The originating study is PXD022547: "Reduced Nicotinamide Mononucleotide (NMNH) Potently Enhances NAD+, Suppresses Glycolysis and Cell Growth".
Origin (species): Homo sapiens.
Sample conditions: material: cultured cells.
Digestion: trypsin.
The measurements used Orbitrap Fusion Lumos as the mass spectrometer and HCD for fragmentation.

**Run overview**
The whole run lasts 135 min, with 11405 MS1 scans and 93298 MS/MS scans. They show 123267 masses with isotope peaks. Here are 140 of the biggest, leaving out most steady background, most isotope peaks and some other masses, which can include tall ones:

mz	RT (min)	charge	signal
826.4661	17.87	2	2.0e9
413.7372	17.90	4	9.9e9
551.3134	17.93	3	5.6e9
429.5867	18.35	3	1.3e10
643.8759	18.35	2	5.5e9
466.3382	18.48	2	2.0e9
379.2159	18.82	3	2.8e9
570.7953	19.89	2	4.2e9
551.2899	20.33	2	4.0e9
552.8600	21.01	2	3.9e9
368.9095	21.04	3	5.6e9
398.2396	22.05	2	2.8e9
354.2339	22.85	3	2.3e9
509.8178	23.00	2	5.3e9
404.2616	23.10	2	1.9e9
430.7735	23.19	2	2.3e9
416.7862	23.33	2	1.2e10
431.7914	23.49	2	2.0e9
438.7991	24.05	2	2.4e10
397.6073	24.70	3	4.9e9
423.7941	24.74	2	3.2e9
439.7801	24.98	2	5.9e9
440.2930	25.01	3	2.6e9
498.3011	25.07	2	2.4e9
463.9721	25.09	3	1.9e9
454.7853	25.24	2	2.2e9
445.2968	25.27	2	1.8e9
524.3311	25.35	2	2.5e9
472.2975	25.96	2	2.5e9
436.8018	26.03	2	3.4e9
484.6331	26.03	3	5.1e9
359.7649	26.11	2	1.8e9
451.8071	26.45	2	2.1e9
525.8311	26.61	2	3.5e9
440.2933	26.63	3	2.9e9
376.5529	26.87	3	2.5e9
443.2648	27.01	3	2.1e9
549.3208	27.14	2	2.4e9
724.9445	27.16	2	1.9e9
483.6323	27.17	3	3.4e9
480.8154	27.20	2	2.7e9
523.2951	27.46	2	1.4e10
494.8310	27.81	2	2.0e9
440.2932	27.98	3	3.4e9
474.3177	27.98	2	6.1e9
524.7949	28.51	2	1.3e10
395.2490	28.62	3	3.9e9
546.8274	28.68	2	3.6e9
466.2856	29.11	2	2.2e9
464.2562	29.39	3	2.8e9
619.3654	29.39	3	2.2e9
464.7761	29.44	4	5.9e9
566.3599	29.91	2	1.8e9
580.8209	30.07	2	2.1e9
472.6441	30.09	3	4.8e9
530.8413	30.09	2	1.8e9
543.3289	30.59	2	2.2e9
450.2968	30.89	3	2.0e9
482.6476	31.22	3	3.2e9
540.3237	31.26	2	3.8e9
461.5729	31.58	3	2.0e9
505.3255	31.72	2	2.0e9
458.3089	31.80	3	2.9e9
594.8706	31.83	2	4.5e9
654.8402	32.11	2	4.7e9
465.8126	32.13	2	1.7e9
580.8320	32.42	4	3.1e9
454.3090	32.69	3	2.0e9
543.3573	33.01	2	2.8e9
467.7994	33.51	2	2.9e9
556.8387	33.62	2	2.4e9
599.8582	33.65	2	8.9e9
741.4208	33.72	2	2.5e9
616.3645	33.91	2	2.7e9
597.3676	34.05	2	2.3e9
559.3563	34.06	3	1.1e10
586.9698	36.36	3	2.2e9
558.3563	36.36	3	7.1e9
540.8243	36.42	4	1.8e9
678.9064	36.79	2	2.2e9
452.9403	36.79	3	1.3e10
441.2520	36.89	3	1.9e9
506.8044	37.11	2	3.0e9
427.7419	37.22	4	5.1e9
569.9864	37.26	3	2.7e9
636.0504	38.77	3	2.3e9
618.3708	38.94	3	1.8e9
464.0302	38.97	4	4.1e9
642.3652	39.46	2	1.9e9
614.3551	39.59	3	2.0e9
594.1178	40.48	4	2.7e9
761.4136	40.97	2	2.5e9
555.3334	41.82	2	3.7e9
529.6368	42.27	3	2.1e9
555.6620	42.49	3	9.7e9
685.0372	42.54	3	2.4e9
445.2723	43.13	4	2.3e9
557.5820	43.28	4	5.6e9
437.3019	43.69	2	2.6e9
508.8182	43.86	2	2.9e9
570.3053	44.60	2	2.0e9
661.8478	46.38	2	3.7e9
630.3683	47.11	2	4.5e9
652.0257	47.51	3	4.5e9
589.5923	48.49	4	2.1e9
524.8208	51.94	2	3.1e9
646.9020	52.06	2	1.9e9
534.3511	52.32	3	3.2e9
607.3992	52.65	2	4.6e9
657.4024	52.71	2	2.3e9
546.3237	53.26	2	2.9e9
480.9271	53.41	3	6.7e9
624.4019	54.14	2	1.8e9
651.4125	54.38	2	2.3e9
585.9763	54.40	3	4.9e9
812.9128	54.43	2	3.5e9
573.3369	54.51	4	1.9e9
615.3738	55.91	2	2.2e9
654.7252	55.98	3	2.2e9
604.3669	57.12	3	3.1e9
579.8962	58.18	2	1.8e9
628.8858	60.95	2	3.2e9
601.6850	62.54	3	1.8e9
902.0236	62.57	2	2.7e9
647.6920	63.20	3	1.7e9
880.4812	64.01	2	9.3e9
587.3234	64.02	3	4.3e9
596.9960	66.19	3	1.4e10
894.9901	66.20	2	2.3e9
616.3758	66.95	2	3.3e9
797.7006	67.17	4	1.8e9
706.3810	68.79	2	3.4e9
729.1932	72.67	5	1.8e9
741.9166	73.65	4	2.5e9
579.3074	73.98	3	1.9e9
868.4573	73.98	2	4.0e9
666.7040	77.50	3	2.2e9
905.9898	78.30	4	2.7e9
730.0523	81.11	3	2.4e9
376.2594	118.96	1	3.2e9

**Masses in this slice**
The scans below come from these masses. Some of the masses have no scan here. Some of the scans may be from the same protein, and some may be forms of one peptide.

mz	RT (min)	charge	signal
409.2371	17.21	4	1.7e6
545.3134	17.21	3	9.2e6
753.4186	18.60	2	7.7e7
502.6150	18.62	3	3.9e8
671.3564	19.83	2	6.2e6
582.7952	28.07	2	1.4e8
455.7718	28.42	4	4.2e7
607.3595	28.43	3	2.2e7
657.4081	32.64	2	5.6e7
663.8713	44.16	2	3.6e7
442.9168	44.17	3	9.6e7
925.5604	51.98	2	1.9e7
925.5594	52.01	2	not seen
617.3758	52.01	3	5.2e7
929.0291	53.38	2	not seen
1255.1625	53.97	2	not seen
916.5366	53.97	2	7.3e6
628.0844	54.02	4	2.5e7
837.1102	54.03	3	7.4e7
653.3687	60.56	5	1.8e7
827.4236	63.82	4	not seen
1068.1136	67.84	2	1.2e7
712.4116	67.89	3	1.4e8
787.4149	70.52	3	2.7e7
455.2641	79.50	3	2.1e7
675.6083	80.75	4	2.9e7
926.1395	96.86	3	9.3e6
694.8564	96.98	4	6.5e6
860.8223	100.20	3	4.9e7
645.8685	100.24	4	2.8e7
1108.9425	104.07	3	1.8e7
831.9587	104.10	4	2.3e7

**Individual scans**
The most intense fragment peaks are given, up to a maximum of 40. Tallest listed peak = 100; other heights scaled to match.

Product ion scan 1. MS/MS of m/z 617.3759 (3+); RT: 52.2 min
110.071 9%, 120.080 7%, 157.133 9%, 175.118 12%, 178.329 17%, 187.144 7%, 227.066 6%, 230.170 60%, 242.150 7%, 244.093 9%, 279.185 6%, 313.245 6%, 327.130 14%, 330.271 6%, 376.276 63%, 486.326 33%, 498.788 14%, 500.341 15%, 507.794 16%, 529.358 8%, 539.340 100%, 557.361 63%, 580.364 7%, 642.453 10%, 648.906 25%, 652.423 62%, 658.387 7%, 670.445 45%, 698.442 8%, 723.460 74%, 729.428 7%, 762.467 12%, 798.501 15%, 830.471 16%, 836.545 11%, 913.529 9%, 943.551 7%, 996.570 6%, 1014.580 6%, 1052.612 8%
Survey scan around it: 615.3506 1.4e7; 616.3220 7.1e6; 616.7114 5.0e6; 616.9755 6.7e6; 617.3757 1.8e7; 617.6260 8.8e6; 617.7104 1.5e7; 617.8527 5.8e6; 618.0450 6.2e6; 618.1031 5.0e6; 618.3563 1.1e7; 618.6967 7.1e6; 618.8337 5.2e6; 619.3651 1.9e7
Ion assignments: y1 +K[TMT6plex] (376.276); y2 +Y (539.340); y3 +L (652.423); y4 +A (723.460); y5 +L (836.545); y7 +DT (1052.612); b2 +K[TMT6plex]Q (486.326); b3 +A (557.361); b3++ (279.185); b4 +L (670.445); b5 +Q (798.501); b6 +D (913.529); b7 +T (1014.580); b7++ (507.794); b7-H2O (996.570); b7-H2O++ (498.788); a1 (330.271); a4 (642.453); int. LQ (242.150); int. QD (244.093); cleaved tag (230.170)
Potential peptides:
- K[TMT6plex]QALQDTLALYK[TMT6plex] - probable
Protein: Spectrin beta chain, non-erythrocytic 1 (SPTBN1, Q01082)

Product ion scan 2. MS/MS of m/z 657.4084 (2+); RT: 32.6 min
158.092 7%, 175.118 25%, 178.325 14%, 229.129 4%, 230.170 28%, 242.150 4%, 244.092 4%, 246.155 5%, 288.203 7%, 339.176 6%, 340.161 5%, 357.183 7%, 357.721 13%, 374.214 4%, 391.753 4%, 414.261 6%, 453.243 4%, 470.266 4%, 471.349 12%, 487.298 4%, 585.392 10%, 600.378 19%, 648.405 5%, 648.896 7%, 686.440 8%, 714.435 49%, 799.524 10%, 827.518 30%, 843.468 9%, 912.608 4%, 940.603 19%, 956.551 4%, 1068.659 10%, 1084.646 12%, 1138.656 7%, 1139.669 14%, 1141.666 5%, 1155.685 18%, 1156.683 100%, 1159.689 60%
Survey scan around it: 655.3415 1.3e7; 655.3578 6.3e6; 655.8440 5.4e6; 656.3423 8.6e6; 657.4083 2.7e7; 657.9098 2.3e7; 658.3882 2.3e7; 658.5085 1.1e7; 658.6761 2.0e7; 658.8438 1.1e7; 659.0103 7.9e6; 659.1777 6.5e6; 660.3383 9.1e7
Ion assignments: y1 +R (175.118); y2 +A (246.155); y3 +Q (374.214); y4 +L (487.298); y5 +I (600.378); y7 +NE (843.468); y8 +L (956.551); b2 +K[TMT6plex]L (471.349); b3 +N (585.392); b4 +E (714.435); b4++ (357.721); b5 +I (827.518); b5++ (414.261); b6 +L (940.603); b7 +Q (1068.659); y1-NH3 (158.092); y2-NH3 (229.129); a4 (686.440); a5 (799.524); a6 (912.608); prec-H2O++ (648.405); prec-NH3++ (648.896); int. LQ (242.150); int. NE (244.092); cleaved tag (230.170)
Potential peptides:
- K[TMT6plex]LNEILQAR - likely
- [TMT6plex]-KLNEILQAR - unlikely
Protein: Eukaryotic translation initiation factor 3 subunit C-like protein (EIF3CL, B5ME19) (or a close relative)

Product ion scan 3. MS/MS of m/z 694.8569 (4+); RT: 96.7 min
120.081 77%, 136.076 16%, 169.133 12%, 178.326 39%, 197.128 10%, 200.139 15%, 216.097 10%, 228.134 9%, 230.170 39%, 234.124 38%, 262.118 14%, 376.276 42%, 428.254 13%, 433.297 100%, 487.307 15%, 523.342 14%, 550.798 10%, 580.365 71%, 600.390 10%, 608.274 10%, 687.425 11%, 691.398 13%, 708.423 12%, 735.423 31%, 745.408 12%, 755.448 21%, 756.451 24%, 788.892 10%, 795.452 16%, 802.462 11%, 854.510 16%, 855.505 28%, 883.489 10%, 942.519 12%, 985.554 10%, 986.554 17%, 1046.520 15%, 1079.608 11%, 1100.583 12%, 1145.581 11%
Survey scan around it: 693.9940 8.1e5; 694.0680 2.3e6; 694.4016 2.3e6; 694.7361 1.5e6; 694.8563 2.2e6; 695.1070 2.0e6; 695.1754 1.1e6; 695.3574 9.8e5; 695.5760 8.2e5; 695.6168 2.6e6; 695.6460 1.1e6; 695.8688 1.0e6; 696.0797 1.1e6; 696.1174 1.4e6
Ion assignments: y1 +K[TMT6plex] (376.276); y2 +G (433.297); y3 +F (580.365); y4 +Q (708.423); y5 +S (795.452); y6 +F (942.519); y15++ (1100.583); b2 +NF (262.118); y4-NH3 (691.398); a2 (234.124); int. SQ (216.097); int. K[TMT6plex]E (487.307); int. LK[TMT6plex]E (600.390); int. ESLK[TMT6plex] (687.425); imm F (120.081); cleaved tag (230.170)
Potential peptides:
- NFGEEVDDESLK[TMT6plex]ELFSQFGK[TMT6plex] - probable
Protein: Polyadenylate-binding protein 4 (PABPC4, Q13310)

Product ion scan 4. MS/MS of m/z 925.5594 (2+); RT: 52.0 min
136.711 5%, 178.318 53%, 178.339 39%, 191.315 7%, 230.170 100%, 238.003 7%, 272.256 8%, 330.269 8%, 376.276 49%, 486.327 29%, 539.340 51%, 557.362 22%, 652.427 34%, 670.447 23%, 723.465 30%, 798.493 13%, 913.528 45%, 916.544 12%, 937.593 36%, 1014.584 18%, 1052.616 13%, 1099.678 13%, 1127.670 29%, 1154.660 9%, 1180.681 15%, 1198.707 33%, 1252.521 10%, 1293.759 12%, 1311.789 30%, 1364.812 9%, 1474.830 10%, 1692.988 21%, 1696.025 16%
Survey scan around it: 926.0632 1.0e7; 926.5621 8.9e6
The same neutral mass as scan 1, in a different charge state and at about the same time. Shared peaks include that scan's b5, b6, b7, y1, y2, y3, y4 and y7.
Ion assignments: y1 +K[TMT6plex] (376.276); y2 +Y (539.340); y3 +L (652.427); y4 +A (723.465); y6 +TL (937.593); y7 +D (1052.616); y8 +Q (1180.681); y9 +L (1293.759); y10 +A (1364.812); b2 +K[TMT6plex]Q (486.327); b3 +A (557.362); b4 +L (670.447); b5 +Q (798.493); b6 +D (913.528); b7 +T (1014.584); b8 +L (1127.670); b9 +A (1198.707); b10 +L (1311.789); b11 +Y (1474.830); a1 (330.269); prec-H2O++ (916.544); cleaved tag (230.170)
Potential peptides:
- K[TMT6plex]QALQDTLALYK[TMT6plex] - probable
Protein: Spectrin beta chain, non-erythrocytic 1 (SPTBN1, Q01082)

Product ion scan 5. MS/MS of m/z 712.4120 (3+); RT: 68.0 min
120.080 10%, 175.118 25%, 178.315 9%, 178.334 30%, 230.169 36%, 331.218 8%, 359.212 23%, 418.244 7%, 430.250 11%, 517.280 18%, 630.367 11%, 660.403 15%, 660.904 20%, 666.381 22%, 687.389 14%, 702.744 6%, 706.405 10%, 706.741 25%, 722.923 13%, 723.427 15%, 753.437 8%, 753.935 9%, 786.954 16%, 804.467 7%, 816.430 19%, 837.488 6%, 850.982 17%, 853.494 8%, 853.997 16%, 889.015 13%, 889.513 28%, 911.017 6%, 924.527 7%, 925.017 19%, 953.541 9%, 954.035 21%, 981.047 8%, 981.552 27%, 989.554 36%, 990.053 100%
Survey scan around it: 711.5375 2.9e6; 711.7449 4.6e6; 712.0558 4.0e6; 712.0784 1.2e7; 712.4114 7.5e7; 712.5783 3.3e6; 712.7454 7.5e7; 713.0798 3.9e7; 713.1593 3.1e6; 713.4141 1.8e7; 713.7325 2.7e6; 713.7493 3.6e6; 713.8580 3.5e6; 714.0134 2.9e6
Ion assignments: y1 +R (175.118); y6 (804.467); y9++ +ASK[TMT6plex] (660.403); y11++ +GE (753.437); y13++ +SL (853.494); y14++ +A (889.015); b1 +[TMT6plex]-E (359.212); b2 +A (430.250); b3 +S (517.280); b4 +L (630.367); b5 +G (687.389); b6 +E (816.430); b9++ +ASK[TMT6plex] (666.381); b10++ +L (722.923); b11++ +Q (786.954); b12++ +Q (850.982); b13++ +F (924.527); b14++ +L (981.047); y3-NH3 (418.244); a1 (331.218); prec-H2O+++ (706.405); prec-NH3+++ (706.741); imm F (120.080); cleaved tag (230.169); y9++ M+1 (660.904); b10++ M+1 (723.427); y11++ M+1 (753.935); y13++ M+1 (853.997)
Potential peptides:
- [TMT6plex]-EASLGEASK[TMT6plex]LQQFLR - confident
Protein: Spectrin beta chain, non-erythrocytic 1 (SPTBN1, Q01082)

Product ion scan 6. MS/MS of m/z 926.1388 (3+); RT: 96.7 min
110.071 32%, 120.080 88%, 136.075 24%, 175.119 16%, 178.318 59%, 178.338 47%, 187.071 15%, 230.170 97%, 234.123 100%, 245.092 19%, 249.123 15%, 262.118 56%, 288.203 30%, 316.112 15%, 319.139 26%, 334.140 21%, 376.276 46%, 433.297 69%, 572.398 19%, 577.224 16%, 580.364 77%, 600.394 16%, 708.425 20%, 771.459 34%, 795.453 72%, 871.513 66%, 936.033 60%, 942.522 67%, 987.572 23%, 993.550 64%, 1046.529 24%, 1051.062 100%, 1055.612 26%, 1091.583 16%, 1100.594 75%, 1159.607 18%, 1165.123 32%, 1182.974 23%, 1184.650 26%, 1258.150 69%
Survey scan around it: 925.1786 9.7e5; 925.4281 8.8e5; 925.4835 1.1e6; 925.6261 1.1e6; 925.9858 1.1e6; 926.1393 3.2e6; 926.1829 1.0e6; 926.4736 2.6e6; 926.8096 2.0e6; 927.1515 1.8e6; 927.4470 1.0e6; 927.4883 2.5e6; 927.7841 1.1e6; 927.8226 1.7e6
The same neutral mass as scan 3, in a different charge state and at about the same time. The peaks in common include scan 3's b2, y1, y2, y3, y4, y5, y6 and y15++.
Ion assignments: y1 +K[TMT6plex] (376.276); y2 +G (433.297); y3 +F (580.364); y4 +Q (708.425); y5 +S (795.453); y6 +F (942.522); y7 +L (1055.612); y8 +E (1184.650); y9++ +K[TMT6plex] (771.459); y11++ +SL (871.513); y12++ +E (936.033); y13++ +D (993.550); y14++ +D (1051.062); y15++ +V (1100.594); y16++ +E (1165.123); y18++ +GE (1258.150); b2 +NF (262.118); b3 +G (319.139); b5 +EE (577.224); y15-H2O++ (1091.583); b2-NH3 (245.092); a2 (234.123); int. GE (187.071); int. GEE (316.112); int. FGE (334.140); int. LK[TMT6plex]E (600.394); imm F (120.080); cleaved tag (230.170)
Potential peptides:
- NFGEEVDDESLK[TMT6plex]ELFSQFGK[TMT6plex] - confident
Protein: Polyadenylate-binding protein 4 (PABPC4, Q13310)

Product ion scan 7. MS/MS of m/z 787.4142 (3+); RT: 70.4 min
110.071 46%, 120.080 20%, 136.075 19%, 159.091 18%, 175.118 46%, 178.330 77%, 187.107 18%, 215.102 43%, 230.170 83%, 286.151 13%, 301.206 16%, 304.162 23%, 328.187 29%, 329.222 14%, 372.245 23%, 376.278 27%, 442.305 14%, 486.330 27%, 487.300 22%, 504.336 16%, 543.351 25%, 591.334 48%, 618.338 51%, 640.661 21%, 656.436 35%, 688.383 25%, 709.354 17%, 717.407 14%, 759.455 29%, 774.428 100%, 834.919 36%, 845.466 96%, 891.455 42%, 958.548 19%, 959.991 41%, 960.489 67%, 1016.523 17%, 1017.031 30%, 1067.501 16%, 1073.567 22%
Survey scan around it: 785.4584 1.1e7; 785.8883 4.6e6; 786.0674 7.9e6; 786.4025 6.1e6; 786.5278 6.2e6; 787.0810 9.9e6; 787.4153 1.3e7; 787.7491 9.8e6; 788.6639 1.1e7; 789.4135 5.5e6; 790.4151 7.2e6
Ion assignments: y1 +R (175.118); y4 +ALQ (487.300); y5 +M (618.338); y6 +V (717.407); y7 +G (774.428); y8 +A (845.466); y9 +L (958.548); y10 +D (1073.567); y2-NH3 (286.151); cleaved tag (230.170)
Potential peptides:
- [TMT6plex]-VIESTQDLGN[Deamidated]DLAGVMALQR - probable
- [TMT6plex]-VIESTQ[Deamidated]DLGNDLAGVMALQR - unlikely
Protein: Spectrin beta chain, non-erythrocytic 1 (SPTBN1, Q01082)

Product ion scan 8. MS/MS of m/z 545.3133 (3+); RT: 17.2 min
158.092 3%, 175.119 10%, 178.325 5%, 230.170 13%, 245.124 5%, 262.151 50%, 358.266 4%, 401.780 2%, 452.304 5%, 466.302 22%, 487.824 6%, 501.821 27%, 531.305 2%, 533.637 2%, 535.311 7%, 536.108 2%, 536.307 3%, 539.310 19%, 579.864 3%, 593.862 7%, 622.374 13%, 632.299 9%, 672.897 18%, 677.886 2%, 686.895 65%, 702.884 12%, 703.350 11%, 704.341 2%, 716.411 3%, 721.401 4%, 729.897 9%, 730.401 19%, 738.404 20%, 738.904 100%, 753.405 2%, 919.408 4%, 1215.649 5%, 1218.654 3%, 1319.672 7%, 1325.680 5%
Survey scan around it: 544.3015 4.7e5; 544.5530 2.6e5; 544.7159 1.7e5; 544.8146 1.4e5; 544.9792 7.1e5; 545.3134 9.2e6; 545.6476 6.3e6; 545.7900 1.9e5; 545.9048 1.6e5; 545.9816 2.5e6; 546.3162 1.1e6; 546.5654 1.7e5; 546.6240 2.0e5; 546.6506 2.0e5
Ion assignments: y1 +R (175.119); y2 +S (262.151); y6 (632.299); y9 +SEA (919.408); b1 +[TMT6plex]-K (358.266); b3++ +K[TMT6plex]S (401.780); b4++ +E (466.302); b5++ +A (501.821); b7++ +PS (593.862); b8++ +G (622.374); b9++ +E (686.895); y1-NH3 (158.092); y2-NH3 (245.124); b9-H2O++ (677.886); b10-H2O++ (721.401); prec-H2O+++ (539.310); cleaved tag (230.170)
Potential peptides:
- [TMT6plex]-KK[TMT6plex]SEAPSGESR - probable
Protein: Eukaryotic translation initiation factor 3 subunit C-like protein (EIF3CL, B5ME19) (or a close relative)

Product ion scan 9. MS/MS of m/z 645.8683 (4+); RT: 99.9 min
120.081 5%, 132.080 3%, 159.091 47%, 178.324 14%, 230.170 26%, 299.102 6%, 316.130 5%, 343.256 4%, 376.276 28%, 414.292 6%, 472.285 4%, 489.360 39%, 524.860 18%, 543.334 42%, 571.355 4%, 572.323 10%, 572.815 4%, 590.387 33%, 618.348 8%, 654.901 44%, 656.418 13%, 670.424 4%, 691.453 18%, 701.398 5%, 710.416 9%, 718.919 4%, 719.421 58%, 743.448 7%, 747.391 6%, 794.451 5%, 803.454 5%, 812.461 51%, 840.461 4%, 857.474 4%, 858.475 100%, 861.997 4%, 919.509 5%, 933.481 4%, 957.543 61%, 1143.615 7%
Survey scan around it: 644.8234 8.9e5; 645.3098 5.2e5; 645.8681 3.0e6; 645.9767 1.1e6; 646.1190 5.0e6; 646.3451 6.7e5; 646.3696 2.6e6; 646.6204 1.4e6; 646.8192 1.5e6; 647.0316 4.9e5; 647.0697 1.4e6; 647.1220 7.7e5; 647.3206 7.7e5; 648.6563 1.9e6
Ion assignments: y1 +K[TMT6plex] (376.276); y2 +L (489.360); y4 +TT (691.453); y5++ +K[TMT6plex] (524.860); y6++ +M (590.387); y7++ +E (654.901); y8++ +E (719.421); y9++ +W (812.461); y10++ +V (861.997); y11++ +D (919.509); b1 +[TMT6plex]-L (343.256); b2 +A (414.292); b3 +E (543.334); b4 +I (656.418); b5 +S (743.448); b6 +D (858.475); b7 +V (957.543); b8 +W (1143.615); y8-H2O++ (710.416); y9-H2O++ (803.454); b6-H2O (840.461); int. WE (316.130); int. EMK[TMT6plex] (618.348); int. EEMK[TMT6plex] (747.391); imm W (159.091); cleaved tag (230.170)
Potential peptides:
- [TMT6plex]-LAEISDVWEEMK[TMT6plex]TTLK[TMT6plex] - confident
Protein: Spectrin beta chain, non-erythrocytic 1 (SPTBN1, Q01082)

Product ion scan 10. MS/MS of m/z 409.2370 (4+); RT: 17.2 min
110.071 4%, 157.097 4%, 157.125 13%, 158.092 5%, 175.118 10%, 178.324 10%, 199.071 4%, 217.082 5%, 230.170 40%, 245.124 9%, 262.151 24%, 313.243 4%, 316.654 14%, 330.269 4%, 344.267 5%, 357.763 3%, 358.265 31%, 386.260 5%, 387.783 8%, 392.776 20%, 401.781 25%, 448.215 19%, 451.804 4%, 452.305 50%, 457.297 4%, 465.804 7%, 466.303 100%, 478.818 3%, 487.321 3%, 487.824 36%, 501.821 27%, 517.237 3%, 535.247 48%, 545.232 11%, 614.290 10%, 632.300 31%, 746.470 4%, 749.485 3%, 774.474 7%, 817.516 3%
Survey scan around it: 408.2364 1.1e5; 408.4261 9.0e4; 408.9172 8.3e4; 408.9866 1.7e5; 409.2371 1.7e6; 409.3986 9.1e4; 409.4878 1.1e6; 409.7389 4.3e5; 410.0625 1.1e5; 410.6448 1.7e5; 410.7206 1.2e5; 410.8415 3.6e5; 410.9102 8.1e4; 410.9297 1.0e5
Same neutral mass as scan 8, in a different charge state and at about the same time. Recurring here: scan 8's b1, b3++, b4++, b5++, y1, y2 and y6.
Ion assignments: y1 +R (175.118); y2 +S (262.151); y4 +GE (448.215); y5 +S (535.247); y6 +P (632.300); y6++ (316.654); b1 +[TMT6plex]-K (358.265); b3++ +K[TMT6plex]S (401.781); b4++ +E (466.303); b5++ +A (501.821); y1-NH3 (158.092); y2-NH3 (245.124); y5-H2O (517.237); y6-H2O (614.290); b3-H2O++ (392.776); b4-H2O++ (457.297); a1 (330.269); int. SE-H2O (199.071); int. SE (217.082); cleaved tag (230.170)
Potential peptides:
- [TMT6plex]-KK[TMT6plex]SEAPSGESR - probable
- K[TMT6plex]K[TMT6plex]SEAPSGESR - unlikely
Protein: Eukaryotic translation initiation factor 3 subunit C-like protein (EIF3CL, B5ME19) (or a close relative)

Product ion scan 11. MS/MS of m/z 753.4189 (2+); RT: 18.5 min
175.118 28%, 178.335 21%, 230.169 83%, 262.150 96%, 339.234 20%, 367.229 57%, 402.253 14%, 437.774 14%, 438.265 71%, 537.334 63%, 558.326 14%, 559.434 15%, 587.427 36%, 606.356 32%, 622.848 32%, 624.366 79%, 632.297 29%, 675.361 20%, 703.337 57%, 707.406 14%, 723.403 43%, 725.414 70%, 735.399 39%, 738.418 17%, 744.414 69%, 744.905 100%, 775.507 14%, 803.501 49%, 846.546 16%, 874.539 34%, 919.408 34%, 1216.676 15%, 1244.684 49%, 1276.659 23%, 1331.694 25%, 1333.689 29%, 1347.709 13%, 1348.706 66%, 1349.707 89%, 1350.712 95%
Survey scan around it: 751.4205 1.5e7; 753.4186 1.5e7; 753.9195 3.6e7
Relative to scan 8, the neutral mass is about 128.09 Da lighter. Recurring here: scan 8's y1, y2, y6 and y9. Shifted by that mass, divided by the ion's charge: scan 8's b8++ to 558.326 (b7++ here), b9++ to 622.848 (b8++ here).
Ion assignments: y1 +R (175.118); y2 +S (262.150); y6 (632.297); y7 +A (703.337); y9 +SE (919.408); b1 +[TMT6plex]-K[TMT6plex] (587.427); b3 +SE (803.501); b4 +A (874.539); b7++ +PSG (558.326); b8 +E (1244.684); b8++ (622.848); a1 (559.434); a3 (775.507); a4 (846.546); prec-H2O++ (744.414); prec-NH3++ (744.905); cleaved tag (230.169)
Potential peptides:
- [TMT6plex]-K[TMT6plex]SEAPSGESR - confident
Protein: Eukaryotic translation initiation factor 3 subunit C-like protein (EIF3CL, B5ME19) (or a close relative)

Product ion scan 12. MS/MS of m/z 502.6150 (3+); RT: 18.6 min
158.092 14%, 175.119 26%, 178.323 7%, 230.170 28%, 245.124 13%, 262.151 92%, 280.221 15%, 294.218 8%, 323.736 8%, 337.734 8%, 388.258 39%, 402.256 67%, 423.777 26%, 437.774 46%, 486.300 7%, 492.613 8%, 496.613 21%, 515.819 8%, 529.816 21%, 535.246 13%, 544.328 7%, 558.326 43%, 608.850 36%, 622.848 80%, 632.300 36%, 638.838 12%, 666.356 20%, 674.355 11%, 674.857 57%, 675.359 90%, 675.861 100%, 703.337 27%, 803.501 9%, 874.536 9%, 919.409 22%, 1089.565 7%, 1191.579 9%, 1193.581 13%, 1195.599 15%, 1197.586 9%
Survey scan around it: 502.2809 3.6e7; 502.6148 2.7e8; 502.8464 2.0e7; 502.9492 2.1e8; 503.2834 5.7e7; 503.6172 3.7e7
Same neutral mass as scan 11, at another charge and at about the same time. Recurring here: that scan's b4, b7++, b8++, y1, y2, y6, y7 and y9.
Ion assignments: y1 +R (175.119); y2 +S (262.151); y5 +SGE (535.246); y6 +P (632.300); y7 +A (703.337); y9 +SE (919.409); b1++ +[TMT6plex]-K[TMT6plex] (294.218); b2++ +S (337.734); b3 +E (803.501); b3++ (402.256); b4 +A (874.536); b4++ (437.774); b5++ +P (486.300); b6++ +S (529.816); b7++ +G (558.326); b8++ +E (622.848); y1-NH3 (158.092); y2-NH3 (245.124); prec-H2O+++ (496.613); cleaved tag (230.170)
Potential peptides:
- [TMT6plex]-K[TMT6plex]SEAPSGESR - confident
Protein: Eukaryotic translation initiation factor 3 subunit C-like protein (EIF3CL, B5ME19) (or a close relative)

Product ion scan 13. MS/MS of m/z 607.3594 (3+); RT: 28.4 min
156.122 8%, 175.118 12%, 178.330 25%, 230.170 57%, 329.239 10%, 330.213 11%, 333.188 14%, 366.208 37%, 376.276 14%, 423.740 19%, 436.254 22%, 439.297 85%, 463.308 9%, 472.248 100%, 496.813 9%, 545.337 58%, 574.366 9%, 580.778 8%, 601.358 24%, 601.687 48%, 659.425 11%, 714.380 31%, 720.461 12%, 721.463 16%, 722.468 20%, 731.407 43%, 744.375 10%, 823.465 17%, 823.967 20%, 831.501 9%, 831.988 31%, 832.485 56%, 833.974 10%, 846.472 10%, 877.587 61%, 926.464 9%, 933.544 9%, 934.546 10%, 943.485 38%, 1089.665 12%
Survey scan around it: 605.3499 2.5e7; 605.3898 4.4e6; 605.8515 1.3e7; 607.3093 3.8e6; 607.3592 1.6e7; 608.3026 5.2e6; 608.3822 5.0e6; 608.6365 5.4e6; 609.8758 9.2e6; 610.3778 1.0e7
Ion assignments: y1 +K[TMT6plex] (376.276); y2 +S (463.308); y4 +GK[TMT6plex] (877.587); y4++ (439.297); y5++ +N[Deamidated] (496.813); y6 +P (1089.665); y6++ (545.337); b1 +[TMT6plex]-V (329.239); b4 +MRD (731.407); b4++ (366.208); b6 +PN[Deamidated] (943.485); b6++ (472.248); b4-NH3 (714.380); b6-NH3 (926.464); prec-H2O+++ (601.358); prec-NH3+++ (601.687); cleaved tag (230.170)
Potential peptides:
- [TMT6plex]-VMRDPN[Deamidated]GK[TMT6plex]SK[TMT6plex] - confident
Protein: Polyadenylate-binding protein 4 (PABPC4, Q13310)

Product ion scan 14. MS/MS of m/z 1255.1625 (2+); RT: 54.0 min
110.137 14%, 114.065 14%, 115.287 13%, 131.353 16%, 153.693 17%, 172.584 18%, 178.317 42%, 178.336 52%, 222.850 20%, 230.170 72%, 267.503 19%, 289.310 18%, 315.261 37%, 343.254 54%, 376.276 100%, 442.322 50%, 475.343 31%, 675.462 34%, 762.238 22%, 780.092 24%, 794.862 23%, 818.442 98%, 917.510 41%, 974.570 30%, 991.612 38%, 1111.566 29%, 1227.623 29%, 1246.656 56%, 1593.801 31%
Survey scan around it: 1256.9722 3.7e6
Ion assignments: y1 +K[TMT6plex] (376.276); y2 +V (475.343); y4 +SL (675.462); y7 +STQ (991.612); b1 +[TMT6plex]-I (343.254); b2 +V (442.322); b6 (818.442); b7 +V (917.510); y7-NH3 (974.570); a1 (315.261); prec-NH3++ (1246.656); cleaved tag (230.170)
Potential peptides:
- [TMT6plex]-IVSSSDVGHDEYSTQSLVK[TMT6plex] - probable
Protein: Spectrin beta chain, non-erythrocytic 1 (SPTBN1, Q01082)

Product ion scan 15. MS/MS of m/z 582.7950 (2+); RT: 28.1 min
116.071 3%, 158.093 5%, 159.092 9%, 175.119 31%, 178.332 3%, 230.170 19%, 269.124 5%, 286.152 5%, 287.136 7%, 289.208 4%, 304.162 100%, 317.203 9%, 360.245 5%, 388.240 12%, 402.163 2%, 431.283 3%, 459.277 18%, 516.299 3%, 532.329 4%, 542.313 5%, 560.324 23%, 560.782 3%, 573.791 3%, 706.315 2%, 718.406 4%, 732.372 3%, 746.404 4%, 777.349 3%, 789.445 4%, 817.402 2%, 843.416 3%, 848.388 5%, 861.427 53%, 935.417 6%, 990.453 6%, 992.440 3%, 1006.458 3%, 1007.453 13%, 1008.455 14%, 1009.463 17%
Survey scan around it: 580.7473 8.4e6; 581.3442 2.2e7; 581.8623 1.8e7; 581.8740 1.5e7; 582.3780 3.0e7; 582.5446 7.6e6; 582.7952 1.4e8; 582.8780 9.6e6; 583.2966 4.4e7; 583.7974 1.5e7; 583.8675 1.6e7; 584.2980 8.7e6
Ion assignments: y1 +R (175.119); y2 +E (304.162); y5 +TWD (706.315); y6 +A (777.349); y7 +A (848.388); b1 +[TMT6plex]-S (317.203); b2 +A (388.240); b3 +A (459.277); b4 +T (560.324); b5 +W (746.404); b6 +D (861.427); y1-NH3 (158.093); y2-H2O (286.152); y2-NH3 (287.136); y3-NH3 (402.163); b4-H2O (542.313); b6-H2O (843.416); a1 (289.208); a2 (360.245); a3 (431.283); a4 (532.329); a5 (718.406); prec-H2O++ (573.791); imm W (159.092); cleaved tag (230.170)
Potential peptides:
- [TMT6plex]-SAATWDER - confident
Protein: Spectrin beta chain, non-erythrocytic 1 (SPTBN1, Q01082)

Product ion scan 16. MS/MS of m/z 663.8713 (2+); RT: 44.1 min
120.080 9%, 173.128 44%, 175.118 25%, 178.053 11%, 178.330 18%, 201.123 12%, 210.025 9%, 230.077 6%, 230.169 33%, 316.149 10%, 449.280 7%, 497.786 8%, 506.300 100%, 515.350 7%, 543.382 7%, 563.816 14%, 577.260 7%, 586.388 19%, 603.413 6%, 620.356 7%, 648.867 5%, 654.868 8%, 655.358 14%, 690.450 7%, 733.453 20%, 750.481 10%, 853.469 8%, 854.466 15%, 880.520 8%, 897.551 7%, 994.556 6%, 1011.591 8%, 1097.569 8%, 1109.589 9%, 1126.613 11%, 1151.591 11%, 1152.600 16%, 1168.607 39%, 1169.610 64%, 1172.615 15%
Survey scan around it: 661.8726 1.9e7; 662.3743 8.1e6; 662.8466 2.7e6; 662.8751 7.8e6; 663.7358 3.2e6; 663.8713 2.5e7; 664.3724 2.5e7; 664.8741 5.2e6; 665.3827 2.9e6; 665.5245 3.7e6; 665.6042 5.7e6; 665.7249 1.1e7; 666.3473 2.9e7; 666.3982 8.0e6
Ion assignments: y1 +R (175.118); y3 +AK[TMT6plex] (603.413); y4 +F (750.481); y5 +F (897.551); y5++ (449.280); y6 +N (1011.591); y6++ (506.300); y7 +D (1126.613); y7++ (563.816); y8++ +L (620.356); b2 +SL (201.123); b3 +D (316.149); b5 +NF (577.260); y2-NH3 (515.350); y3-NH3 (586.388); y4-NH3 (733.453); y5-NH3 (880.520); y6-NH3 (994.556); y6-NH3++ (497.786); y7-NH3 (1109.589); a2 (173.128); prec-H2O++ (654.868); prec-NH3++ (655.358); int. DN (230.077); imm F (120.080); cleaved tag (230.169)
Potential peptides:
- SLDNFFAK[TMT6plex]R - confident
Protein: Protein CDV3 homolog (CDV3, Q9UKY7)

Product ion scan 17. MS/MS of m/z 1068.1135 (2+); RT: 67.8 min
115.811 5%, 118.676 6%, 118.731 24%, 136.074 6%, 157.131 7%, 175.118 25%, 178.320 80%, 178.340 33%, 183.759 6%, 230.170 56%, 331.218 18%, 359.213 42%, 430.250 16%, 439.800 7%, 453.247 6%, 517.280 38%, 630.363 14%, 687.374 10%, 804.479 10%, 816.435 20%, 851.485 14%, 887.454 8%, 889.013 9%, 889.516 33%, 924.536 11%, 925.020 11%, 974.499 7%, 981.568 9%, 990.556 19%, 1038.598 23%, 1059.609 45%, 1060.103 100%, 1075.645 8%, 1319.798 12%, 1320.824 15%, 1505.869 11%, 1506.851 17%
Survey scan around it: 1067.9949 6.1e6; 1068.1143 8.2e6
Same neutral mass as scan 5, at another charge and at about the same time. Shared peaks include scan 5's b2, b3, b4, b5, b6, y1, y6 and y14++.
Ion assignments: y1 +R (175.118); y6 (804.479); y9 +ASK[TMT6plex] (1319.798); y11 +GE (1505.869); y14++ +ASL (889.013); b1 +[TMT6plex]-E (359.213); b2 +A (430.250); b3 +S (517.280); b4 +L (630.363); b5 +G (687.374); b6 +E (816.435); b7 +A (887.454); b8 +S (974.499); a1 (331.218); prec-NH3++ (1059.609); cleaved tag (230.170); prec-NH3++ M+1 (1060.103)
Potential peptides:
- [TMT6plex]-EASLGEASK[TMT6plex]LQQFLR - confident
Protein: Spectrin beta chain, non-erythrocytic 1 (SPTBN1, Q01082)

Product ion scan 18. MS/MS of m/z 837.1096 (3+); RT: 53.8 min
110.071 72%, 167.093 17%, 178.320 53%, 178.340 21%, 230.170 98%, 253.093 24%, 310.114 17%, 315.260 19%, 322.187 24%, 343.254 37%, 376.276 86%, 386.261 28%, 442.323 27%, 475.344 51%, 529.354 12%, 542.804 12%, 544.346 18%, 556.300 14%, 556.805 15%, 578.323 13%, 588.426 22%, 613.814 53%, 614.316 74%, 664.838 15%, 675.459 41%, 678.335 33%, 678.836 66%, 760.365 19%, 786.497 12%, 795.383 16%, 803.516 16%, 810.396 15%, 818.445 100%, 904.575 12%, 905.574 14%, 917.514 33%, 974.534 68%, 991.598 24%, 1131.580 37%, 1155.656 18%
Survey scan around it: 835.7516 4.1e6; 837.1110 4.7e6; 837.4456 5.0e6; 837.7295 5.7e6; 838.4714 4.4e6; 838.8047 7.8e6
Same neutral mass as scan 14, at another charge and at about the same time. Shared peaks include that scan's b1, b2, b6, b7, y1, y2, y4 and y7.
Ion assignments: y1 +K[TMT6plex] (376.276); y2 +V (475.344); y3 +L (588.426); y4 +S (675.459); y5 +Q (803.516); y6 +T (904.575); y7 +S (991.598); b1 +[TMT6plex]-I (343.254); b2 +V (442.323); b3 +S (529.354); b6 +SSD (818.445); b7 +V (917.514); b8 +G (974.534); b9++ +H (556.300); b10++ +D (613.814); b11++ +E (678.335); y5-NH3 (786.497); a1 (315.260); int. HD (253.093); int. GHD (310.114); imm H (110.071); cleaved tag (230.170); b9++ M+1 (556.805); b10++ M+1 (614.316)
Potential peptides:
- [TMT6plex]-IVSSSDVGHDEYSTQSLVK[TMT6plex] - confident
Protein: Spectrin beta chain, non-erythrocytic 1 (SPTBN1, Q01082)

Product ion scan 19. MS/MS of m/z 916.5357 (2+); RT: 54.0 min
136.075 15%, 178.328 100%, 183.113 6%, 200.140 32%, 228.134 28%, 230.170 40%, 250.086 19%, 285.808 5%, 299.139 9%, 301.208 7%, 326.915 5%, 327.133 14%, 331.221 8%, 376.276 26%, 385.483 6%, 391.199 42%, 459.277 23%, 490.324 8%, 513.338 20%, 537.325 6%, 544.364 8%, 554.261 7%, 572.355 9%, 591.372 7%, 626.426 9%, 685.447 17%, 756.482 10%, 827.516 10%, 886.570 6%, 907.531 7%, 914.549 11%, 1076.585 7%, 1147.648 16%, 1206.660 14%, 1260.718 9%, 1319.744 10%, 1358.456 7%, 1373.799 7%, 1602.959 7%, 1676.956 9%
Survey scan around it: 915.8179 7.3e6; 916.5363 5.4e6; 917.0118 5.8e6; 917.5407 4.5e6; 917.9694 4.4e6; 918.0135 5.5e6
Ion assignments: y1 +K[TMT6plex] (376.276); y2 +H (513.338); y3 +L (626.426); y7 (1076.585); y8 +A (1147.648); y9 +L (1260.718); y10 +I (1373.799); b1 +[TMT6plex]-T (331.221); b2 +Q (459.277); b3 +I (572.355); b4 +L (685.447); b5 +A (756.482); b6 +A (827.516); b7 +S (914.549); b9 +YE (1206.660); b10 +L (1319.744); a3 (544.364); prec-H2O++ (907.531); imm Y (136.075); cleaved tag (230.170)
Potential peptides:
- [TMT6plex]-TQILAASYELHK[TMT6plex] - confident
Protein: Spectrin beta chain, non-erythrocytic 1 (SPTBN1, Q01082)

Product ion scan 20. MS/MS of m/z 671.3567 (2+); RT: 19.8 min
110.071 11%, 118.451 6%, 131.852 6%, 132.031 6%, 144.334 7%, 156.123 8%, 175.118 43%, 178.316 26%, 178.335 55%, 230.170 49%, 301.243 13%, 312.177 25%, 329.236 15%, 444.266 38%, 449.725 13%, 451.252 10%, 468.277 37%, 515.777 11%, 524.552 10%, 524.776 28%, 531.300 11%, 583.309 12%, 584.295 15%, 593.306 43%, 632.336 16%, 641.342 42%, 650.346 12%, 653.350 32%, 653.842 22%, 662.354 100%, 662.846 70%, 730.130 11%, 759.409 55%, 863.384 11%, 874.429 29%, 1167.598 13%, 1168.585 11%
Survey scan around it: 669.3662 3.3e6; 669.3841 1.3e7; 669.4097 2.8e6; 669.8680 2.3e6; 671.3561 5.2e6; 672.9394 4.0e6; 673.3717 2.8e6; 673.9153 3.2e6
Ion assignments: y1 +R (175.118); y2 +H (312.177); y3 +R (468.277); y4 +D (583.309); y7++ +SID (449.725); b1 +[TMT6plex]-V (329.236); b2 +D (444.266); b3 +S (531.300); b5 +ID (759.409); b6 +D (874.429); b7++ +R (515.777); b8 +H (1167.598); b8++ (584.295); y3-NH3 (451.252); a1 (301.243); prec-H2O++ (662.354); prec-NH3++ (662.846); imm H (110.071); cleaved tag (230.170)
Potential peptides:
- [TMT6plex]-VDSIDDRHR - confident
Protein: Spectrin beta chain, non-erythrocytic 1 (SPTBN1, Q01082)

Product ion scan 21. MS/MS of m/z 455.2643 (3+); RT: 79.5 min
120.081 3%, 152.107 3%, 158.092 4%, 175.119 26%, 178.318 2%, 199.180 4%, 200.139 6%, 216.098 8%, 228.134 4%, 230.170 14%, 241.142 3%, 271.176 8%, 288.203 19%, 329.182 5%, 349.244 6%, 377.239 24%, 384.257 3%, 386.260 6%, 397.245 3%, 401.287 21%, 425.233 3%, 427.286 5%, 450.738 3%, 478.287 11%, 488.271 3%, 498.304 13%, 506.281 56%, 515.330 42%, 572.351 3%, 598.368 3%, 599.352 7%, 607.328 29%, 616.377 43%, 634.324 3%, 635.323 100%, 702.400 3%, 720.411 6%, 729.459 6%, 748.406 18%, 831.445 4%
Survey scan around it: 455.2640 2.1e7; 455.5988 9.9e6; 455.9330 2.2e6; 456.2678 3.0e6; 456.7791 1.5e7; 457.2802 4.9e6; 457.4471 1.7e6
Ion assignments: y1 +R (175.119); y2 +I (288.203); y3 +L (401.287); y4 +N (515.330); y5 +T (616.377); y6 +L (729.459); b1 +[TMT6plex]-F (377.239); b2 +E (506.281); b3 +E (635.323); b4 +L (748.406); y1-NH3 (158.092); y2-NH3 (271.176); y3-NH3 (384.257); y4-NH3 (498.304); y5-H2O (598.368); y5-NH3 (599.352); b2-H2O (488.271); b5-H2O (831.445); a1 (349.244); a2 (478.287); a3 (607.328); a4 (720.411); int. NL-CO (200.139); int. TN (216.098); int. NL (228.134); int. LTN (329.182); imm F (120.081); cleaved tag (230.170)
Potential peptides:
- [TMT6plex]-FEELTNLIR - confident
Protein: Eukaryotic translation initiation factor 3 subunit C-like protein (EIF3CL, B5ME19) (or a close relative)

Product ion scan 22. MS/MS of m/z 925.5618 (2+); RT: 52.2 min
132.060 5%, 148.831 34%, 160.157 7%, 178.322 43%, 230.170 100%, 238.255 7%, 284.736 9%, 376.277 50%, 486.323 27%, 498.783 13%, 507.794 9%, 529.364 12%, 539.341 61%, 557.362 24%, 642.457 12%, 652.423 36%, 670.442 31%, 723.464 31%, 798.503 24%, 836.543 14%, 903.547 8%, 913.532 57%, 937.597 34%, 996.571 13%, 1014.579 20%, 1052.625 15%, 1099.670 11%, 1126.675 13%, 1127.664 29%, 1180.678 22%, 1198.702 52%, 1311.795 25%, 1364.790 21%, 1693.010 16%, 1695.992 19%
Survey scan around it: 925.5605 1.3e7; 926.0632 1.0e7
The same neutral mass as scan 1, at another charge and at about the same time. Shared peaks include that scan's b7, b7++, y1, y2, y3, y4, y5 and y7.
Ion assignments: y1 +K[TMT6plex] (376.277); y2 +Y (539.341); y3 +L (652.423); y4 +A (723.464); y5 +L (836.543); y6 +T (937.597); y7 +D (1052.625); y8 +Q (1180.678); y10 +AL (1364.790); b2 +K[TMT6plex]Q (486.323); b3 +A (557.362); b4 +L (670.442); b5 +Q (798.503); b6 +D (913.532); b7 +T (1014.579); b7++ (507.794); b8 +L (1127.664); b9 +A (1198.702); b10 +L (1311.795); b7-H2O (996.571); b7-H2O++ (498.783); a3 (529.364); a8 (1099.670); cleaved tag (230.170)
Potential peptides:
- K[TMT6plex]QALQDTLALYK[TMT6plex] - probable
- [TMT6plex]-KQALQDTLALYK[TMT6plex] - unlikely
Protein: Spectrin beta chain, non-erythrocytic 1 (SPTBN1, Q01082)

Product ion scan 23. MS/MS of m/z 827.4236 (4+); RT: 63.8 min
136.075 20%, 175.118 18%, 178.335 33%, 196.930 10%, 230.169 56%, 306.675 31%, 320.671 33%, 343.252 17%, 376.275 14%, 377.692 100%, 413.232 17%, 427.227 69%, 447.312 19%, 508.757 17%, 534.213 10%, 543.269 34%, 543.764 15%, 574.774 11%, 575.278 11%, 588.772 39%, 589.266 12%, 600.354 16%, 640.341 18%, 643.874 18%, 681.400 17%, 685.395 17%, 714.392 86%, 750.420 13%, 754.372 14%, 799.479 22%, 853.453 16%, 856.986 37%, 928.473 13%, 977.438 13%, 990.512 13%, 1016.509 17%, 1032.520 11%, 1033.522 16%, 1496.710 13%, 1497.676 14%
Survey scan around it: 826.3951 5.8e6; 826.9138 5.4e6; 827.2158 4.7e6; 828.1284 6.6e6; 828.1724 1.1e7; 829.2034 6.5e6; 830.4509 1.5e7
Ion assignments: y1 +K[TMT6plex] (376.275); y2 +A (447.312); y7++ (643.874); b3 +[TMT6plex]-SWH (640.341); b3++ (320.671); b4 +N (754.372); b4++ (377.692); b5 +V (853.453); b5++ (427.227); b6 +Y (1016.509); b6++ (508.757); b7++ +C[Carbamidomethyl] (588.772); imm Y (136.075); cleaved tag (230.169)
Potential peptides:
- [TMT6plex]-SWHNVYC[Carbamidomethyl]VINNQEM[Oxidation]GFYK[TMT6plex]DAK[TMT6plex] - probable
Protein: Spectrin beta chain, non-erythrocytic 1 (SPTBN1, Q01082)

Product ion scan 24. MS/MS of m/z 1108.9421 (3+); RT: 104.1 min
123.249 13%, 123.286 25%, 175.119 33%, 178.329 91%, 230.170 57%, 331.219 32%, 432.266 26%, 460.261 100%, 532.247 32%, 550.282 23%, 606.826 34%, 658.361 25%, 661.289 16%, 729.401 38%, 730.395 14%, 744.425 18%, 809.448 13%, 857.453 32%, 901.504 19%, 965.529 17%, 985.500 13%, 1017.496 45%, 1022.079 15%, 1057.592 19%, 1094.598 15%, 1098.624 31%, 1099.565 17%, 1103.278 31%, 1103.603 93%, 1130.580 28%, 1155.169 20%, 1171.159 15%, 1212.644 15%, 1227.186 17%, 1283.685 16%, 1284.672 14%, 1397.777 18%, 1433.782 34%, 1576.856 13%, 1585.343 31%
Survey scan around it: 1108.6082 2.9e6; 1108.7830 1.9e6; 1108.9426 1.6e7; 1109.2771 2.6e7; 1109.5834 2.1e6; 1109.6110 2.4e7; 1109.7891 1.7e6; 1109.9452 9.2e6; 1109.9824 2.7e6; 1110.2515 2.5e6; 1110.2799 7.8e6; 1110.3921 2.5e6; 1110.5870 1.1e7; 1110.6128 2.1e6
Ion assignments: y1 +R (175.119); y4 +NNE (532.247); y5 +E (661.289); y9 (1017.496); y10 +L (1130.580); y11++ +K[TMT6plex] (744.425); b1 +[TMT6plex]-T (331.219); b2 +E (460.261); b4 +PT (658.361); b5 +A (729.401); b6 +Q (857.453); b8 +QN (1099.565); b9 +L (1212.644); b10 +A (1283.685); a2 (432.266); prec-NH3+++ (1103.278); cleaved tag (230.170)
Potential peptides:
- [TMT6plex]-TEPTAQQNLALQLAEK[TMT6plex]LGSLVENNER - confident
Protein: Eukaryotic translation initiation factor 3 subunit C-like protein (EIF3CL, B5ME19) (or a close relative)

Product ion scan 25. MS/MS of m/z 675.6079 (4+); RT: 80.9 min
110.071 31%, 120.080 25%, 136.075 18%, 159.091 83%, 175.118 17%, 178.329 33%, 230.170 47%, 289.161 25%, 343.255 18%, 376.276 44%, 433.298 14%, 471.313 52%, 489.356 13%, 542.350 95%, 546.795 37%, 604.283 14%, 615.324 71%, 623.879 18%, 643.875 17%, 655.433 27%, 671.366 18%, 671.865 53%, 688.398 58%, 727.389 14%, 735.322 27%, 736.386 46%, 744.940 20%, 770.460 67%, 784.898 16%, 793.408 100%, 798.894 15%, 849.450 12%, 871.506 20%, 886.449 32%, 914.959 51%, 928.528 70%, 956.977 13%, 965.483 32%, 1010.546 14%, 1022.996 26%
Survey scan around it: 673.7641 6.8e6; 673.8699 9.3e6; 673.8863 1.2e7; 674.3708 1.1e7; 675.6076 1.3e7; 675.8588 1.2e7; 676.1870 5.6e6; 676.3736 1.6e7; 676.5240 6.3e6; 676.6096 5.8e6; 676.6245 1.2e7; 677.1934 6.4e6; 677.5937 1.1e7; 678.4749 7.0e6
Ion assignments: y1 +R (175.118); y2 +N (289.161); y4 +WE (604.283); y5 +M (735.322); y6++ +K[TMT6plex] (546.795); y7++ +H (615.324); y8++ +L (671.865); y9++ +E (736.386); y10++ +N (793.408); y11++ +W (886.449); y12++ +G (914.959); y13++ +T (965.483); y14++ +D (1022.996); b1 +[TMT6plex]-L (343.255); b2 +Q (471.313); b3 +A (542.350); b4 +L (655.433); b5 +D (770.460); b6 +T (871.506); b7 +G (928.528); y10-NH3++ (784.898); y13-NH3++ (956.977); imm H (110.071); imm W (159.091); cleaved tag (230.170)
Potential peptides:
- [TMT6plex]-LQALDTGWNELHK[TMT6plex]MWENR - confident
Protein: Spectrin beta chain, non-erythrocytic 1 (SPTBN1, Q01082)

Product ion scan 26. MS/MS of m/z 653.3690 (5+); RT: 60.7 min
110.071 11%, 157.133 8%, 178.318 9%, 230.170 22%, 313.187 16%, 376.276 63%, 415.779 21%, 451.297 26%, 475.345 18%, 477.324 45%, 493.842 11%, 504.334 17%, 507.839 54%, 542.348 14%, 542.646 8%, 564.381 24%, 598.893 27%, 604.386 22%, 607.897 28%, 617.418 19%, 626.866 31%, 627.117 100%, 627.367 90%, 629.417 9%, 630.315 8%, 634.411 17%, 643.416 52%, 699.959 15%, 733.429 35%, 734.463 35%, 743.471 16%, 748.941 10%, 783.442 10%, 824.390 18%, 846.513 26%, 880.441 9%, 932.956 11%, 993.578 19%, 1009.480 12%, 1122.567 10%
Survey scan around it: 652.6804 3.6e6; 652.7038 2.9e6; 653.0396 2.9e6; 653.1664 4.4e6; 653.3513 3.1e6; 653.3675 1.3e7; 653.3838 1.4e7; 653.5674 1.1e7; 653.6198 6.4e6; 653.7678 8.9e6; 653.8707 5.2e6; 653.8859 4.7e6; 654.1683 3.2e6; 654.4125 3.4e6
Ion assignments: y1 +K[TMT6plex] (376.276); y2 +T (477.324); y5 +C[Carbamidomethyl]NE (880.441); y6 +E (1009.480); y7 +L (1122.567); y8++ +H (630.315); y13++ (932.956); b3++ +[TMT6plex]-KK[TMT6plex]D (415.779); b4++ +A (451.297); b5++ +L (507.839); b6++ +L (564.381); b7++ +S (607.897); b8++ +A (643.416); b9++ +L (699.959); b10++ +S (743.471); y11-NH3++ (824.390); b7-H2O++ (598.893); b8-H2O++ (634.411); b10-H2O++ (734.463); imm H (110.071); cleaved tag (230.170)
Potential peptides:
- [TMT6plex]-KK[TMT6plex]DALLSALSIQNYHLEC[Carbamidomethyl]NETK[TMT6plex] - probable
- K[TMT6plex]K[TMT6plex]DALLSALSIQNYHLEC[Carbamidomethyl]NETK[TMT6plex] - unlikely
Protein: Spectrin beta chain, non-erythrocytic 1 (SPTBN1, Q01082)

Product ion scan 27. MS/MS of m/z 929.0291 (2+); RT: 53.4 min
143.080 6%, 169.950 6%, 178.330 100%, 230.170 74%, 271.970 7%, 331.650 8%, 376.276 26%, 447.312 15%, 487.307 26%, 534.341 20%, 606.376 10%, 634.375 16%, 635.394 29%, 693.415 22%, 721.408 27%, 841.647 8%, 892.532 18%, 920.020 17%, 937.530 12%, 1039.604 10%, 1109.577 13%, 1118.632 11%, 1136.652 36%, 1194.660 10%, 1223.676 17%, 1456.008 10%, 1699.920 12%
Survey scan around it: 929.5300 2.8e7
Ion assignments: y1 +K[TMT6plex] (376.276); y2 +A (447.312); y3 +S (534.341); y4 +T (635.394); y7 +GSI (892.532); y8 +F (1039.604); y9 +P (1136.652); y10 +S (1223.676); b2 +K[TMT6plex]E (487.307); b3 +F (634.375); b4 +S (721.408); b8 (1109.577); y9-H2O (1118.632); a3 (606.376); a4 (693.415); prec-H2O++ (920.020); cleaved tag (230.170)
Potential peptides:
- K[TMT6plex]EFSPFGSITSAK[TMT6plex] - probable
- [TMT6plex]-KEFSPFGSITSAK[TMT6plex] - unlikely
Protein: Polyadenylate-binding protein 4 (PABPC4, Q13310)

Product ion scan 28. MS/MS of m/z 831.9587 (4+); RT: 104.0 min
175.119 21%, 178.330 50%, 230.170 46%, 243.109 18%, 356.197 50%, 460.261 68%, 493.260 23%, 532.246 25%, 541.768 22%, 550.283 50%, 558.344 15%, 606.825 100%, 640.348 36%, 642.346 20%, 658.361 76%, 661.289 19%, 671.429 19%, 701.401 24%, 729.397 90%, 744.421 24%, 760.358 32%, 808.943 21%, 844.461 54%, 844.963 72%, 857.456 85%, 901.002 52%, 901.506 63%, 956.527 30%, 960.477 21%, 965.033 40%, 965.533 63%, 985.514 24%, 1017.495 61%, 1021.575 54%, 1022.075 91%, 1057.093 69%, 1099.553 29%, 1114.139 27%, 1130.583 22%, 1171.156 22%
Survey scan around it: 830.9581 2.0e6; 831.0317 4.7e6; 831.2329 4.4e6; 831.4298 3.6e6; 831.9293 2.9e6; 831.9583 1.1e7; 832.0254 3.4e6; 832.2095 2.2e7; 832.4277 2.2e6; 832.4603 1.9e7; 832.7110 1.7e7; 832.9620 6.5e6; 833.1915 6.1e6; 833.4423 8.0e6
The same neutral mass as scan 24, at another charge and at about the same time. Shared peaks include that scan's b6, b8, y1, y4, y5, y9, y10 and y11++.
Ion assignments: y1 +R (175.119); y4 +NNE (532.246); y5 +E (661.289); y6 +V (760.358); y8 +SL (960.477); y9 +G (1017.495); y10 +L (1130.583); y11++ +K[TMT6plex] (744.421); y12++ +E (808.943); y13++ +A (844.461); y14++ +L (901.002); y15++ +Q (965.033); y16++ +L (1021.575); y17++ +A (1057.093); b2 +[TMT6plex]-TE (460.261); b4 +PT (658.361); b5 +A (729.397); b6 +Q (857.456); b7 +Q (985.514); b8 +N (1099.553); y15-NH3++ (956.527); b4-H2O (640.348); a5 (701.401); int. QN (243.109); int. AEK[TMT6plex] (558.344); int. LAEK[TMT6plex] (671.429); cleaved tag (230.170); y13++ M+1 (844.963); y14++ M+1 (901.506); y15++ M+1 (965.533); y16++ M+1 (1022.075)
Potential peptides:
- [TMT6plex]-TEPTAQQNLALQLAEK[TMT6plex]LGSLVENNER - confident
Protein: Eukaryotic translation initiation factor 3 subunit C-like protein (EIF3CL, B5ME19) (or a close relative)

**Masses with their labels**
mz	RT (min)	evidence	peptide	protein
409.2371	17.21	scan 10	[TMT6plex]-KK[TMT6plex]SEAPSGESR (site uncertain)	EIF3CL (or a close relative)
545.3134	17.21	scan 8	[TMT6plex]-KK[TMT6plex]SEAPSGESR	EIF3CL (or a close relative)
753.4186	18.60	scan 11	[TMT6plex]-K[TMT6plex]SEAPSGESR	EIF3CL (or a close relative)
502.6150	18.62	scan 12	[TMT6plex]-K[TMT6plex]SEAPSGESR	EIF3CL (or a close relative)
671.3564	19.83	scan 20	[TMT6plex]-VDSIDDRHR	SPTBN1
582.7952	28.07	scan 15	[TMT6plex]-SAATWDER	SPTBN1
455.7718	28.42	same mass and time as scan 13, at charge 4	[TMT6plex]-VMRDPN[Deamidated]GK[TMT6plex]SK[TMT6plex]	PABPC4
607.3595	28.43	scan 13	[TMT6plex]-VMRDPN[Deamidated]GK[TMT6plex]SK[TMT6plex]	PABPC4
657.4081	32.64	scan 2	K[TMT6plex]LNEILQAR (site uncertain)	EIF3CL (or a close relative)
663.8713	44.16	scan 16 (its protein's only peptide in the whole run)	SLDNFFAK[TMT6plex]R	CDV3 (rests on one peptide)
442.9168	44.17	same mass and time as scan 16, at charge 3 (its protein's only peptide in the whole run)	SLDNFFAK[TMT6plex]R	CDV3 (rests on one peptide)
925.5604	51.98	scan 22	K[TMT6plex]QALQDTLALYK[TMT6plex] (site uncertain)	SPTBN1
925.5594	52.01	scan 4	K[TMT6plex]QALQDTLALYK[TMT6plex]	SPTBN1
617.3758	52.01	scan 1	K[TMT6plex]QALQDTLALYK[TMT6plex]	SPTBN1
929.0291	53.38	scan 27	K[TMT6plex]EFSPFGSITSAK[TMT6plex] (site uncertain)	PABPC4
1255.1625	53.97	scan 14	[TMT6plex]-IVSSSDVGHDEYSTQSLVK[TMT6plex]	SPTBN1
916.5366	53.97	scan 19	[TMT6plex]-TQILAASYELHK[TMT6plex]	SPTBN1
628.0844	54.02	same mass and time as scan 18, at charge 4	[TMT6plex]-IVSSSDVGHDEYSTQSLVK[TMT6plex]	SPTBN1
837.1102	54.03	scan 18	[TMT6plex]-IVSSSDVGHDEYSTQSLVK[TMT6plex]	SPTBN1
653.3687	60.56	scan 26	[TMT6plex]-KK[TMT6plex]DALLSALSIQNYHLEC[Carbamidomethyl]NETK[TMT6plex] (site uncertain)	SPTBN1
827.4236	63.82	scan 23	[TMT6plex]-SWHNVYC[Carbamidomethyl]VINNQEM[Oxidation]GFYK[TMT6plex]DAK[TMT6plex]	SPTBN1
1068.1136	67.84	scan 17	[TMT6plex]-EASLGEASK[TMT6plex]LQQFLR	SPTBN1
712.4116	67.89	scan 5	[TMT6plex]-EASLGEASK[TMT6plex]LQQFLR	SPTBN1
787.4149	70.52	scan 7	[TMT6plex]-VIESTQDLGN[Deamidated]DLAGVMALQR (site uncertain)	SPTBN1
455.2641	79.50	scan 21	[TMT6plex]-FEELTNLIR	EIF3CL (or a close relative)
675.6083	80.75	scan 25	[TMT6plex]-LQALDTGWNELHK[TMT6plex]MWENR	SPTBN1
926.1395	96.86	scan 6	NFGEEVDDESLK[TMT6plex]ELFSQFGK[TMT6plex]	PABPC4
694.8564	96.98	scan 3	NFGEEVDDESLK[TMT6plex]ELFSQFGK[TMT6plex]	PABPC4
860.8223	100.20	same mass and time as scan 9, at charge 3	[TMT6plex]-LAEISDVWEEMK[TMT6plex]TTLK[TMT6plex]	SPTBN1
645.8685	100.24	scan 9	[TMT6plex]-LAEISDVWEEMK[TMT6plex]TTLK[TMT6plex]	SPTBN1
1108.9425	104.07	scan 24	[TMT6plex]-TEPTAQQNLALQLAEK[TMT6plex]LGSLVENNER	EIF3CL (or a close relative)
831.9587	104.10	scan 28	[TMT6plex]-TEPTAQQNLALQLAEK[TMT6plex]LGSLVENNER	EIF3CL (or a close relative)

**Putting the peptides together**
- Scans 1, 4, 5, 7, 9, 14, 15, 17, 18, 19, 20, 22, 23, 25 and 26: 11 peptides of Spectrin beta chain, non-erythrocytic 1 (SPTBN1, Q01082). These scans cover residues 766-784, 842-853, 947-968, 977-996, 1037-1052, 1055-1069, 1144-1161, 1250-1258, 1798-1809, 2065-2072 and 2221-2241 of its 2364 residues.
- Scans 2, 8, 10, 11, 12, 21, 24 and 28: 5 peptides of Eukaryotic translation initiation factor 3 subunit C-like protein (EIF3CL, B5ME19). These scans cover residues 57-65, 199-209, 333-341 and 848-873 of its 914 residues. Each could also come from a close relative.
- Scans 3, 6, 13 and 27: 3 peptides of Polyadenylate-binding protein 4 (PABPC4, Q13310). These scans cover residues 197-216, 222-231 and 312-324 of its 644 residues.